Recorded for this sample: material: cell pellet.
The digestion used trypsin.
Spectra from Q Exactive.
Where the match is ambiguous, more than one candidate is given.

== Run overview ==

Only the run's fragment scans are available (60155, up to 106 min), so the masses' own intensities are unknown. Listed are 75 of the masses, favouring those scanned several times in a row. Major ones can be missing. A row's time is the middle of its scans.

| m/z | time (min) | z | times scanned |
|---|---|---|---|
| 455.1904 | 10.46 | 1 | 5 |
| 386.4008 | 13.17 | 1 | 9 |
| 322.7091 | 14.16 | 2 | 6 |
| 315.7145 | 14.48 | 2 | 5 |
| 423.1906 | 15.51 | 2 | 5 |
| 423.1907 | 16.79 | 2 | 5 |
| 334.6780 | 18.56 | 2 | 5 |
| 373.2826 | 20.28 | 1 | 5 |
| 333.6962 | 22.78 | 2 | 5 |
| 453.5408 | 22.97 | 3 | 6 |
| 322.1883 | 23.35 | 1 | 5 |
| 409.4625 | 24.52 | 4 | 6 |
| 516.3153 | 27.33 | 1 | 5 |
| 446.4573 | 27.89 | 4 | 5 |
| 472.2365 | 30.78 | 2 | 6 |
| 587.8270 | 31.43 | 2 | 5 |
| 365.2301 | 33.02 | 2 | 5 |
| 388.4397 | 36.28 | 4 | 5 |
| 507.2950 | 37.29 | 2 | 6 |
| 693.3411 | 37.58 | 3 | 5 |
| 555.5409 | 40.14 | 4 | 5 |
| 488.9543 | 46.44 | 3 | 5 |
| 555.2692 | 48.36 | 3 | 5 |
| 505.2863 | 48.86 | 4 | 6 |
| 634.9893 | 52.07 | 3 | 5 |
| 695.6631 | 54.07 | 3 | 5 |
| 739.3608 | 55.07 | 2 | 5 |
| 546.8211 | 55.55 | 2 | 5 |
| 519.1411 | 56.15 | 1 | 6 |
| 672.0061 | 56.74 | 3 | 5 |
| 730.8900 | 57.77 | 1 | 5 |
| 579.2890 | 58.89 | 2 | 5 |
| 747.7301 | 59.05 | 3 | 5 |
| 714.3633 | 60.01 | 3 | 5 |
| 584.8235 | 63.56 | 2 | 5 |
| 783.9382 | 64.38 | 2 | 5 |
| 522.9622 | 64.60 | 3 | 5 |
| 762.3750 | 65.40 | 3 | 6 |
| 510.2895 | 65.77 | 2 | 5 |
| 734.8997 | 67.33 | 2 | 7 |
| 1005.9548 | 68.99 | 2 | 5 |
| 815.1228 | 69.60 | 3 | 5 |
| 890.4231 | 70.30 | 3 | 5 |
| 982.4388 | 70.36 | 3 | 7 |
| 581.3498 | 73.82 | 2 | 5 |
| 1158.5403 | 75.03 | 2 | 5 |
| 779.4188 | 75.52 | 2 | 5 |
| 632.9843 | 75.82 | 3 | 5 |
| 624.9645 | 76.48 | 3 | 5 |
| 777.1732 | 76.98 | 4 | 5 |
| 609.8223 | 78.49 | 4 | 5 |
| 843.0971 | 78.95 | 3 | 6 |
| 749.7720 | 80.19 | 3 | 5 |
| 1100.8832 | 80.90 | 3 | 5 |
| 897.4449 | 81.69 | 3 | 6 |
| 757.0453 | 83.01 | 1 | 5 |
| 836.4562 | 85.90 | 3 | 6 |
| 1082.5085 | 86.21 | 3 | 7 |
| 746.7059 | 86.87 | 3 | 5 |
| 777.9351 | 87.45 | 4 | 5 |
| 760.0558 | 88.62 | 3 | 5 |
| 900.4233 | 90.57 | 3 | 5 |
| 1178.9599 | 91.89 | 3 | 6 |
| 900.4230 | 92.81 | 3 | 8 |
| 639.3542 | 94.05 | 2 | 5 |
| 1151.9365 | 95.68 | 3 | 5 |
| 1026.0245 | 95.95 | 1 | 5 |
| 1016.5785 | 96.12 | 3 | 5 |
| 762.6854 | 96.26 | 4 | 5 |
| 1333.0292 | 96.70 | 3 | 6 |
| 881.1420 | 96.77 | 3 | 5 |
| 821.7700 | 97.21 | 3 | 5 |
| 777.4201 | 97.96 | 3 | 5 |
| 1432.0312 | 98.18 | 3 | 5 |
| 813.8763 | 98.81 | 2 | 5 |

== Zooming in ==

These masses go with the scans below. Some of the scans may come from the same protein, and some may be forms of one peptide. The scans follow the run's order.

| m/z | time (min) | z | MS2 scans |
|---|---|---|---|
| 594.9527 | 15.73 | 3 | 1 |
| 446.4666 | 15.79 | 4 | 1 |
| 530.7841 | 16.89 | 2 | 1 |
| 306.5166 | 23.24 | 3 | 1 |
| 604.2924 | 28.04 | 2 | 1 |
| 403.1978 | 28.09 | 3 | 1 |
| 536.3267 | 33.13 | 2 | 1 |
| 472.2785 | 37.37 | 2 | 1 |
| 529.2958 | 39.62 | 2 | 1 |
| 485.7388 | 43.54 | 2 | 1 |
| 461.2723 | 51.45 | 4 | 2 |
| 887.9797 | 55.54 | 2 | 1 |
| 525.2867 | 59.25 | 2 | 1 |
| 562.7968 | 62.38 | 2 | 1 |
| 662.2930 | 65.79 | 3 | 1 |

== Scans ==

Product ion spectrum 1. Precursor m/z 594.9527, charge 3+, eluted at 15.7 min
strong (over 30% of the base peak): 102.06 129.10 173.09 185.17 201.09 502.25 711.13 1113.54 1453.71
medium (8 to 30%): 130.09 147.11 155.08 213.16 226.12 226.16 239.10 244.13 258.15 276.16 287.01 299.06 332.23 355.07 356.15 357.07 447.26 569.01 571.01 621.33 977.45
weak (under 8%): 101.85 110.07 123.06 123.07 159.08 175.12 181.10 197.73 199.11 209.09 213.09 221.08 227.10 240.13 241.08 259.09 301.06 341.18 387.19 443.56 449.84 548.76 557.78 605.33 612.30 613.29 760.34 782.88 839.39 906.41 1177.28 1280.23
Explained peaks:
| m/z | ion |
|---|---|
| 147.11 | y1 +K |
| 276.16 | y2 +E |
| 502.25 | y4 +PE |
| 760.34 | y6 +EE |
| 1113.54 | y9 +PKQ |
| 621.33 | y10^2 +K |
| 1453.71 | y12 +PD |
| 201.09 | b2 +AE |
| 129.10 | y1-H2O |
| 130.09 | y1-NH3 |
| 258.15 | y2-H2O |
| 387.19 | y3-H2O |
| 548.76 | y9-NH3^2 |
| 782.88 | y13-H2O^2 |
| 173.09 | a2 |
| 199.11 | int(EP-CO) |
| 209.09 | int(EP-H2O) |
| 213.09 | int(PD) |
| 226.16 | int(KP) |
| 227.10 | int(EP) |
| 241.08 | int(EE-H2O) |
| 244.13 | int(DK) |
| 259.09 | int(EE) |
| 341.18 | int(PDK) |
| 356.15 | int(EEP) |
| 612.30 | int(PKQEE) |
| 102.06 | immonium E |
First choice: AEEPDKPKQEEPEEK
Est. probability: 0.99
From: Uncharacterized protein (FUT82_10830, A0A0B7GVH1, Treponema phagedenis)
Likely co-fragmented peptide: VIADADSADGKK [z=2] - b2 213.16, y3 332.23, y4 447.26, y6 605.33, y9 906.41, y10 977.45

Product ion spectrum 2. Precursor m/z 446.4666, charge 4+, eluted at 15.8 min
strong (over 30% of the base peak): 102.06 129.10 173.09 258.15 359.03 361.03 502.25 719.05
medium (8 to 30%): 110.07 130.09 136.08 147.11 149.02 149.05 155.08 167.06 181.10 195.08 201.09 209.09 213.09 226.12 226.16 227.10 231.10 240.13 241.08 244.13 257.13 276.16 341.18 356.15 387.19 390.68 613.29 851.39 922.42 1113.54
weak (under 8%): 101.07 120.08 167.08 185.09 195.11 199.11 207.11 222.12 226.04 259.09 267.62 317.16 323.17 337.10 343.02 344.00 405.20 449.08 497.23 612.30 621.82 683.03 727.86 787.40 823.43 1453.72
The same neutral mass as scan 1, in a different charge state and at about the same time. Recurring here: that scan's b2, y1, y2, y4, y9 and y12.
Explained peaks:
| m/z | ion |
|---|---|
| 147.11 | y1 +K |
| 276.16 | y2 +E |
| 405.20 | y3 +E |
| 502.25 | y4 +P |
| 1113.54 | y9 |
| 1453.72 | y12 +PDK |
| 201.09 | b2 +AE |
| 129.10 | y1-H2O |
| 130.09 | y1-NH3 |
| 258.15 | y2-H2O |
| 387.19 | y3-H2O |
| 613.29 | y5-H2O |
| 173.09 | a2 |
| 341.18 | int(PDK) |
| 356.15 | int(EEP) |
| 612.30 | int(PKQEE) |
| 101.07 | immonium Q |
| 102.06 | immonium E |
First choice: AEEPDKPKQEEPEEK
Est. probability: 0.99
From: Uncharacterized protein (FUT82_10830, A0A0B7GVH1, Treponema phagedenis)

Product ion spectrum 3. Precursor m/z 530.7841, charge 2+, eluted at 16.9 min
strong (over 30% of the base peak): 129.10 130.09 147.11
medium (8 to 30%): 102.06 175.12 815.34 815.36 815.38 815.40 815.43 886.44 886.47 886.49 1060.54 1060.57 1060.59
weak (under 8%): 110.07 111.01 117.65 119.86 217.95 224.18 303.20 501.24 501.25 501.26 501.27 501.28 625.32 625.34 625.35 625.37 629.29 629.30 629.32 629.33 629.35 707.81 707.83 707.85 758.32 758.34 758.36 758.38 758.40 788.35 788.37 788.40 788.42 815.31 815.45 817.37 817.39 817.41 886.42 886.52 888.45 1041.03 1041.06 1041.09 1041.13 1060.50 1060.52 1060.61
Explained peaks:
| m/z | ion |
|---|---|
| 147.11 | y1 +K |
| 303.20 | y3 +GV |
| 501.26 | b4 |
| 629.32 | b5 +Q |
| 758.36 | b6 +E |
| 815.38 | b7 +G |
| 129.10 | y1-H2O |
| 130.09 | y1-NH3 |
| 886.44 | y8-H2O |
| 102.06 | immonium E |
First choice: RLC(cam)AQEGVK
Est. probability: 0.65
Alternative assignments: other (0.35)
From: Replicative DNA helicase (dnaB, A0A0B7GQM9, Treponema phagedenis), if the peptide is right

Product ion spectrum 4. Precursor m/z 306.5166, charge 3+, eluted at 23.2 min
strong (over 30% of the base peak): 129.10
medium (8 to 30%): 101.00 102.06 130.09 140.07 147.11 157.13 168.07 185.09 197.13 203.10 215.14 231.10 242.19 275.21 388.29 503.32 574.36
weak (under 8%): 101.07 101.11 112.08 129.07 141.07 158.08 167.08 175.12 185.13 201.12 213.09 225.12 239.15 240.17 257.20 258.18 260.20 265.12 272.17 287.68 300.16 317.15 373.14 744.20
Explained peaks:
| m/z | ion |
|---|---|
| 147.11 | y1 +K |
| 275.21 | y2 +K |
| 388.29 | y3 +L |
| 503.32 | y4 +D |
| 574.36 | y5 +A |
| 287.68 | y5^2 |
| 231.10 | b2 +TE |
| 129.10 | y1-H2O |
| 130.09 | y1-NH3 |
| 257.20 | y2-H2O |
| 258.18 | y2-NH3 |
| 213.09 | b2-H2O |
| 203.10 | a2 |
| 300.16 | int(LAD) |
| 101.11 | immonium K |
| 102.06 | immonium E |
First choice: TELADLKK
Est. probability: 0.99
From: Uncharacterized protein (FUT82_10830, A0A0B7GVH1, Treponema phagedenis)

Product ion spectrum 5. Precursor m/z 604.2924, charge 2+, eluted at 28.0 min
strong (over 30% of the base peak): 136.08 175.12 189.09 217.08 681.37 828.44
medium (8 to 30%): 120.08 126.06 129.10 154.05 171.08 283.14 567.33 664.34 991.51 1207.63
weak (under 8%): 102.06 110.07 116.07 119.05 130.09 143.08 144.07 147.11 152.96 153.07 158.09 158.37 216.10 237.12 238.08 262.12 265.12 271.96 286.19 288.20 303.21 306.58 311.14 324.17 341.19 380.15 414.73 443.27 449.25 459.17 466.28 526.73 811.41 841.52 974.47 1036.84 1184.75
Explained peaks:
| m/z | ion |
|---|---|
| 175.12 | y1 +R |
| 303.21 | y2 +K |
| 466.28 | y3 +Y |
| 567.33 | y4 +T |
| 681.37 | y5 +N |
| 341.19 | y5^2 |
| 828.44 | y6 +F |
| 414.73 | y6^2 |
| 991.51 | y7 +Y |
| 217.08 | b2 +SE |
| 380.15 | b3 +Y |
| 158.09 | y1-NH3 |
| 286.19 | y2-NH3 |
| 449.25 | y3-NH3 |
| 664.34 | y5-NH3 |
| 811.41 | y6-NH3 |
| 974.47 | y7-NH3 |
| 189.09 | a2 |
| 216.10 | int(NT) |
| 237.12 | int(TY-CO) |
| 262.12 | int(FN) |
| 265.12 | int(TY) |
| 283.14 | int(YF-CO) |
| 311.14 | int(YF) |
| 102.06 | immonium E |
| 120.08 | immonium F |
| 136.08 | immonium Y |
First choice: SEYFNTYKR
Est. probability: 0.99
From: Uncharacterized protein (FUT82_10830, A0A0B7GVH1, Treponema phagedenis)

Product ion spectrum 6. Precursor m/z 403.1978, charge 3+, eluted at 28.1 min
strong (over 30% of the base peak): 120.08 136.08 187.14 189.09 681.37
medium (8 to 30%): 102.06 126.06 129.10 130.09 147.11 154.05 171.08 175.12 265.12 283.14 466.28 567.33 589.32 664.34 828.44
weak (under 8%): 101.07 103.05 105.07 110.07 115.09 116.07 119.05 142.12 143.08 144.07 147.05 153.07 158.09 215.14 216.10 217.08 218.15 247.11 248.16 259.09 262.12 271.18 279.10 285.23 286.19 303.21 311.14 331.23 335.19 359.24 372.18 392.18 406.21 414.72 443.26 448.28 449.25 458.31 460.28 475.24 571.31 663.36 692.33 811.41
The same neutral mass as scan 5, at another charge and at about the same time. The peaks in common include scan 5's b2, y1, y2, y3, y4, y5, y6 and y6^2.
Explained peaks:
| m/z | ion |
|---|---|
| 175.12 | y1 +R |
| 303.21 | y2 +K |
| 466.28 | y3 +Y |
| 567.33 | y4 +T |
| 681.37 | y5 +N |
| 828.44 | y6 +F |
| 414.72 | y6^2 |
| 217.08 | b2 +SE |
| 158.09 | y1-NH3 |
| 286.19 | y2-NH3 |
| 449.25 | y3-NH3 |
| 663.36 | y5-H2O |
| 664.34 | y5-NH3 |
| 811.41 | y6-NH3 |
| 406.21 | y6-NH3^2 |
| 189.09 | a2 |
| 216.10 | int(NT) |
| 247.11 | int(TY-H2O) |
| 262.12 | int(FN) |
| 265.12 | int(TY) |
| 283.14 | int(YF-CO) |
| 311.14 | int(YF) |
| 102.06 | immonium E |
| 120.08 | immonium F |
| 136.08 | immonium Y |
First choice: SEYFNTYKR
Est. probability: 0.99
From: Uncharacterized protein (FUT82_10830, A0A0B7GVH1, Treponema phagedenis)

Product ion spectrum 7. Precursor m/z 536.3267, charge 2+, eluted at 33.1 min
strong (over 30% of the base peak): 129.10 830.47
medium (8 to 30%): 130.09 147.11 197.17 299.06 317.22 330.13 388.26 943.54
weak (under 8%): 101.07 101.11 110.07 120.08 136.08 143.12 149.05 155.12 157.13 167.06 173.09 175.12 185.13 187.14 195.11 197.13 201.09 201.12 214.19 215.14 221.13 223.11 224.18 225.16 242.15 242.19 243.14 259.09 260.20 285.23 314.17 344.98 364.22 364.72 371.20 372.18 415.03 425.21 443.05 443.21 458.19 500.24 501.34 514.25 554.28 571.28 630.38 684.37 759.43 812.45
Explained peaks:
| m/z | ion |
|---|---|
| 147.11 | y1 +K |
| 260.20 | y2 +I |
| 317.22 | y3 +G |
| 388.26 | y4 +A |
| 501.34 | y5 +I |
| 630.38 | y6 +E |
| 759.43 | y7 +E |
| 830.47 | y8 +A |
| 943.54 | y9 +I |
| 242.19 | b2 +KI |
| 812.45 | b8 |
| 129.10 | y1-H2O |
| 130.09 | y1-NH3 |
| 224.18 | b2-H2O |
| 225.16 | b2-NH3 |
| 554.28 | b5-NH3 |
| 101.11 | a1 |
| 214.19 | a2 |
| 285.23 | a3 |
| 242.15 | int(IAG) |
| 314.17 | int(IAE) |
| 330.13 | int(AEE) |
| 372.18 | int(EEI) |
| 443.21 | int(IAEE) |
First choice: KIAEEIAGIK
Est. probability: 0.99
From: Uncharacterized protein (FUT82_10830, A0A0B7GVH1, Treponema phagedenis)

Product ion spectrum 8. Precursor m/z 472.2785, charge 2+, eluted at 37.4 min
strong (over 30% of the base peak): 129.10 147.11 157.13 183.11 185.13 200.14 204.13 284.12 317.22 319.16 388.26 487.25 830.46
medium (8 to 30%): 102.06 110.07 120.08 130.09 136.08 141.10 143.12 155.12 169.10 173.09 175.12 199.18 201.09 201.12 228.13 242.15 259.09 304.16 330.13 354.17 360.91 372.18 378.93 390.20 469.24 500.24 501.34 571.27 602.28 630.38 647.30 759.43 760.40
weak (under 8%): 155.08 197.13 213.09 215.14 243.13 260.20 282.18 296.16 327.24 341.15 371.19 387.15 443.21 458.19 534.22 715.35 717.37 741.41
Compared with scan 7, the neutral mass is about 128.10 Da lighter. Shared peaks include that scan's y1, y2, y3, y4, y5, y6, y7 and y8.
Explained peaks:
| m/z | ion |
|---|---|
| 147.11 | y1 +K |
| 260.20 | y2 +I |
| 317.22 | y3 +G |
| 388.26 | y4 +A |
| 501.34 | y5 +I |
| 630.38 | y6 +E |
| 759.43 | y7 +E |
| 830.46 | y8 +A |
| 185.13 | b2 +IA |
| 443.21 | b4 +EE |
| 129.10 | y1-H2O |
| 130.09 | y1-NH3 |
| 741.41 | y7-H2O |
| 296.16 | b3-H2O |
| 157.13 | a2 |
| 242.15 | int(IAG) |
| 330.13 | int(AEE) |
| 371.19 | int(EIAG) |
| 102.06 | immonium E |
First choice: IAEEIAGIK
Est. probability: 0.99
From: Uncharacterized protein (FUT82_10830, A0A0B7GVH1, Treponema phagedenis)

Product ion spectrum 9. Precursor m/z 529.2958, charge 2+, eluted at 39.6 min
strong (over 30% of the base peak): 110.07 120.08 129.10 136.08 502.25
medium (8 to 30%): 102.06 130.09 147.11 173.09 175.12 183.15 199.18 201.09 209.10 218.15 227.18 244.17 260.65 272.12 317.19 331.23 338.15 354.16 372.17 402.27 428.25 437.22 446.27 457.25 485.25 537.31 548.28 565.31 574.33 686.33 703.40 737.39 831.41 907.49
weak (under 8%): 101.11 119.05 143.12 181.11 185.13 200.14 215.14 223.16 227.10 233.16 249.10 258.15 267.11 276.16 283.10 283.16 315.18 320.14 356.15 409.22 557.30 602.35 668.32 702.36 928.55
Explained peaks:
| m/z | ion |
|---|---|
| 147.11 | y1 +K |
| 276.16 | y2 +E |
| 502.25 | y4 +PE |
| 702.36 | y6 +SL |
| 831.41 | y7 +E |
| 227.18 | b2 +LL |
| 129.10 | y1-H2O |
| 130.09 | y1-NH3 |
| 258.15 | y2-H2O |
| 199.18 | a2 |
| 101.11 | immonium K |
| 102.06 | immonium E |
First choice: LLESLPEEK
Est. probability: 0.99
From: Uncharacterized protein (FUT82_10830, A0A0B7GVH1, Treponema phagedenis)
Likely co-fragmented peptide: KVAEHLGFTAEALAK [z=3] - y2 218.15, y3 331.23, y4 402.27, b4 428.25, b5 565.31, y6 602.35, y7 703.40, y9 907.49

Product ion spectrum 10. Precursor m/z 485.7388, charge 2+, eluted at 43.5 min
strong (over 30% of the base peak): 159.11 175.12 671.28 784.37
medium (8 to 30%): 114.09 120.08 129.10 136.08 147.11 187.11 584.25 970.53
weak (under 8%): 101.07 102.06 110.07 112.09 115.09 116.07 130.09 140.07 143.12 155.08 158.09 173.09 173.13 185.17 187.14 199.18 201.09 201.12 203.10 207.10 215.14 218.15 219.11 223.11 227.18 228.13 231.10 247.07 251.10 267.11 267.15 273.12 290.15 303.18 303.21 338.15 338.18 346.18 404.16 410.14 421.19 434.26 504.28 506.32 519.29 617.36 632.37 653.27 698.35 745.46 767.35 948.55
Explained peaks:
| m/z | ion |
|---|---|
| 175.12 | y1 +R |
| 290.15 | y2 +D |
| 421.19 | y3 +M |
| 584.25 | y4 +Y |
| 671.28 | y5 +S |
| 784.37 | y6 +L |
| 187.11 | b2 +SV |
| 158.09 | y1-NH3 |
| 273.12 | y2-NH3 |
| 404.16 | y3-NH3 |
| 653.27 | y5-H2O |
| 159.11 | a2 |
| 173.13 | int(LS-CO) |
| 201.12 | int(LS) |
| 223.11 | int(SY-CO) |
| 247.07 | int(MD) |
| 251.10 | int(SY) |
| 410.14 | int(YMD) |
| 112.09 | immonium R-NH3 |
| 136.08 | immonium Y |
First choice: SVLSYMDR
Est. probability: 0.99
From: Uncharacterized protein (FUT82_10830, A0A0B7GVH1, Treponema phagedenis)

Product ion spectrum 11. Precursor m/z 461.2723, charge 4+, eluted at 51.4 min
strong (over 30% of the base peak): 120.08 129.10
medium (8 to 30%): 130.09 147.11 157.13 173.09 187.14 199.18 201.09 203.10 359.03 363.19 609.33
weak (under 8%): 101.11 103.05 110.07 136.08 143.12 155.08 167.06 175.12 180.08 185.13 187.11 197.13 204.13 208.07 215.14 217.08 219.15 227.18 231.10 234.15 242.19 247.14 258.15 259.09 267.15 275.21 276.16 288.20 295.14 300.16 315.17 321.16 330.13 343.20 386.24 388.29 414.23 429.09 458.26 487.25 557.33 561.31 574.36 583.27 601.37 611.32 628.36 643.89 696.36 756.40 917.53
Against scan 4, this peptide measures about 924.53 Da heavier. Shared peaks include scan 4's y1, y2, y3 and y5.
Explained peaks:
| m/z | ion |
|---|---|
| 147.11 | y1 +K |
| 275.21 | y2 +K |
| 388.29 | y3 +L |
| 574.36 | y5 +AD |
| 917.53 | y8 +TEL |
| 643.89 | y12^2 |
| 185.13 | b2 +IA |
| 129.10 | y1-H2O |
| 130.09 | y1-NH3 |
| 557.33 | y5-NH3 |
| 609.33 | b6-H2O |
| 157.13 | a2 |
| 101.11 | immonium K |
First choice: IAEEIAGIKTELADLKK
Est. probability: 0.90
From: Uncharacterized protein (FUT82_10830, A0A0B7GVH1, Treponema phagedenis)
Likely co-fragmented peptide: TLKDVAFFVSEK [z=3] - b2 215.14, y2 276.16, y3 363.19, b4 458.26, b6 628.36, y6 756.40

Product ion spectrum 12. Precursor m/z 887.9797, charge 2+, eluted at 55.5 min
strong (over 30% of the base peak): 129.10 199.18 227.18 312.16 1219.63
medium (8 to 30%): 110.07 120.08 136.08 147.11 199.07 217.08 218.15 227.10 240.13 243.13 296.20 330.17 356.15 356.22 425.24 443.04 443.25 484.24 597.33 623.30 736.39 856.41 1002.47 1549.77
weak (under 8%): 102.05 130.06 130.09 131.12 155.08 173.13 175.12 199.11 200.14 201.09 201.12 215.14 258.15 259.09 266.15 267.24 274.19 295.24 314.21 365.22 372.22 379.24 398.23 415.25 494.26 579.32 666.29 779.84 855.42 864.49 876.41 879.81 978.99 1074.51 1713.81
Against scan 9, the neutral mass is about 717.37 Da heavier. Shared peaks include that scan's b2 and y1. Shifted by that mass: scan 9's y4 to 1219.63 (y10 here).
Explained peaks:
| m/z | ion |
|---|---|
| 147.11 | y1 +K |
| 218.15 | y2 +A |
| 365.22 | y3 +F |
| 494.26 | y4 +E |
| 623.30 | y5 +E |
| 736.39 | y6 +I |
| 864.49 | y7 +K |
| 1219.63 | y10 +PEE |
| 227.18 | b2 +LL |
| 356.22 | b3 +E |
| 443.25 | b4 +S |
| 129.10 | y1-H2O |
| 130.09 | y1-NH3 |
| 200.14 | y2-H2O |
| 201.12 | y2-NH3 |
| 425.24 | b4-H2O |
| 199.18 | a2 |
| 199.07 | int(ES-H2O) |
| 199.11 | int(PE-CO) |
| 215.14 | int(LE-CO) |
| 217.08 | int(ES) |
| 227.10 | int(PE) |
| 240.13 | int(EK-H2O) |
| 243.13 | int(LE) |
| 258.15 | int(EK) |
| 259.09 | int(EE) |
| 312.16 | int(LES-H2O) |
| 330.17 | int(LES) |
| 356.15 | int(PEE) |
| 484.24 | int(PEEK) |
| 597.33 | int(PEEKI) |
| 102.05 | immonium E |
| 120.08 | immonium F |
First choice: LLESLPEEKIEEFAK
Est. probability: 0.99
From: Uncharacterized protein (FUT82_10830, A0A0B7GVH1, Treponema phagedenis)

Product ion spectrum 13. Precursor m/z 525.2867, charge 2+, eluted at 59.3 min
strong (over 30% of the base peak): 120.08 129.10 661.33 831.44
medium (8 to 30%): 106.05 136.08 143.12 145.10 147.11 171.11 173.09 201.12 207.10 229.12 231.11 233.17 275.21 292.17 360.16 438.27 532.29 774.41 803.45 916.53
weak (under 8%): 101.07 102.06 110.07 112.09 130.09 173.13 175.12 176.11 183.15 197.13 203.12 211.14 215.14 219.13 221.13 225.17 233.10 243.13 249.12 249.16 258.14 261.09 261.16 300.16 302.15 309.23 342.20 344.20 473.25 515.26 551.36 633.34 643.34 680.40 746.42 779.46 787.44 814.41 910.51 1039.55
Explained peaks:
| m/z | ion |
|---|---|
| 106.05 | y1 +S |
| 219.13 | y2 +I |
| 532.29 | b4 |
| 661.33 | b5 +E |
| 774.41 | b6 +L |
| 831.44 | b7 +G |
| 201.12 | y2-H2O |
| 258.14 | y3-H2O |
| 515.26 | b4-NH3 |
| 814.41 | b7-NH3 |
| 633.34 | a5 |
| 746.42 | a6 |
| 803.45 | a7 |
| 143.12 | int(LG-CO) |
| 171.11 | int(LG) |
| 215.14 | int(EL-CO) |
| 243.13 | int(EL) |
| 300.16 | int(ELG) |
| 102.06 | immonium E |
| 112.09 | immonium R-NH3 |
| 120.08 | immonium F |
First choice: RLFDELGIS
Est. probability: 0.99
From: Uncharacterized protein (FUT82_10830, A0A0B7GVH1, Treponema phagedenis)
Likely co-fragmented peptide: LFTAVEMVELYKK [z=3] - y1 147.11, b2 261.16, y2 275.21, y3 438.27, y4 551.36, y5 680.40, y7 910.51, y8 1039.55

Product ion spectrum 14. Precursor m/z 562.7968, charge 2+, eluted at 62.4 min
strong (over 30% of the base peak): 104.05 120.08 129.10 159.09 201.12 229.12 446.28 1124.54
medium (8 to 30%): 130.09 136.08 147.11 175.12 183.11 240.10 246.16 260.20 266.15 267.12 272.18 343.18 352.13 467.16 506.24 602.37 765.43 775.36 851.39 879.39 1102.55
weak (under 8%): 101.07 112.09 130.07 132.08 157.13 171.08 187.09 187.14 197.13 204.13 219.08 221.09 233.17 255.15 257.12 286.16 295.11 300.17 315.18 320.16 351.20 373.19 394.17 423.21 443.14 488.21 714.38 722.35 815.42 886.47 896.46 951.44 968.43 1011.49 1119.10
Explained peaks:
| m/z | ion |
|---|---|
| 147.11 | y1 +K |
| 260.20 | y2 +I |
| 446.28 | y3 +W |
| 765.43 | y6 +YGV |
| 896.46 | y7 +M |
| 1011.49 | y8 +D |
| 229.12 | b2 +LD |
| 129.10 | y1-H2O |
| 130.09 | y1-NH3 |
| 201.12 | a2 |
| 320.16 | int(YGV) |
| 343.18 | int(GVW) |
| 352.13 | int(MYG) |
| 467.16 | int(DMYG) |
| 506.24 | int(YGVW) |
| 104.05 | immonium M |
| 136.08 | immonium Y |
| 159.09 | immonium W |
First choice: LDMYGVWIK
Est. probability: 0.98
From: Uncharacterized protein (FUT82_10830, A0A0B7GVH1, Treponema phagedenis)

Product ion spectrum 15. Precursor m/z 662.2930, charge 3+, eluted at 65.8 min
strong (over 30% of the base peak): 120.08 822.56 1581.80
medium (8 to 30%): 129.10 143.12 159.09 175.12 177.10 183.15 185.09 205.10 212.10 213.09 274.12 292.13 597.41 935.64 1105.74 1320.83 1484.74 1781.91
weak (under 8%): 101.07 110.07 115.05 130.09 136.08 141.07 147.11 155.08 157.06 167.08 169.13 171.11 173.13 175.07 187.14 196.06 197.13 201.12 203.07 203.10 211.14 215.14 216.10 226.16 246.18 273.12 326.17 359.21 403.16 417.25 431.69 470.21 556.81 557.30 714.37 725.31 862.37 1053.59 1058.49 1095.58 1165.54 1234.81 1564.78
Explained peaks:
| m/z | ion |
|---|---|
| 147.11 | y1 +K |
| 725.31 | y6 |
| 862.37 | y7 +H |
| 431.69 | y7^2 |
| 1058.49 | y9 +PV |
| 203.07 | b2 +DS |
| 129.10 | y1-H2O |
| 130.09 | y1-NH3 |
| 175.07 | a2 |
| 110.07 | immonium H |
| 120.08 | immonium F |
First choice: DSIDDFSFPVHFDDNSK
Est. probability: 0.90
From: Uncharacterized protein (FUT82_10830, A0A0B7GVH1, Treponema phagedenis)
Likely co-fragmented peptide: GFSLPGWEPERLAELER [z=3] - y1 175.12, b2 205.10, b3 292.13, y3 417.25, y12 1484.74, y13 1581.80, y15 1781.91

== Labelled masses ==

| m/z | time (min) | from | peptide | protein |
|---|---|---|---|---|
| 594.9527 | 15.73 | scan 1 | AEEPDKPKQEEPEEK | Uncharacterized protein (A0A0B7GVH1) |
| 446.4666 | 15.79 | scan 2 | AEEPDKPKQEEPEEK | Uncharacterized protein (A0A0B7GVH1) |
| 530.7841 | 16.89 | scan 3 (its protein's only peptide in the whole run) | RLC(cam)AQEGVK (uncertain) | dnaB, if the peptide is right (rests on one peptide) |
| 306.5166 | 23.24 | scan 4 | TELADLKK | Uncharacterized protein (A0A0B7GVH1) |
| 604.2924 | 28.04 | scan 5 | SEYFNTYKR | Uncharacterized protein (A0A0B7GVH1) |
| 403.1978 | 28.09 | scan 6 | SEYFNTYKR | Uncharacterized protein (A0A0B7GVH1) |
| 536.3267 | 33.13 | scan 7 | KIAEEIAGIK | Uncharacterized protein (A0A0B7GVH1) |
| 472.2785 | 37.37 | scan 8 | IAEEIAGIK | Uncharacterized protein (A0A0B7GVH1) |
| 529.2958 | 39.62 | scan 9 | LLESLPEEK | Uncharacterized protein (A0A0B7GVH1) |
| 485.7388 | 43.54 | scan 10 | SVLSYMDR | Uncharacterized protein (A0A0B7GVH1) |
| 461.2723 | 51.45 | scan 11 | IAEEIAGIKTELADLKK | Uncharacterized protein (A0A0B7GVH1) |
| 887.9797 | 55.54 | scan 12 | LLESLPEEKIEEFAK | Uncharacterized protein (A0A0B7GVH1) |
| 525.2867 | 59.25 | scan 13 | RLFDELGIS | Uncharacterized protein (A0A0B7GVH1) |
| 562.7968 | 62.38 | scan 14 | LDMYGVWIK | Uncharacterized protein (A0A0B7GVH1) |
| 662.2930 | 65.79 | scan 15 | DSIDDFSFPVHFDDNSK | Uncharacterized protein (A0A0B7GVH1) |

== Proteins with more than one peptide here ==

- Scans 1, 2, 4, 5, 6, 7, 8, 9, 10, 11, 12, 13, 14 and 15: 12 peptides of Uncharacterized protein (FUT82_10830, A0A0B7GVH1, Treponema phagedenis). These scans cover residues 9-34, 303-317, 374-391 and 653-692 of its 692 residues.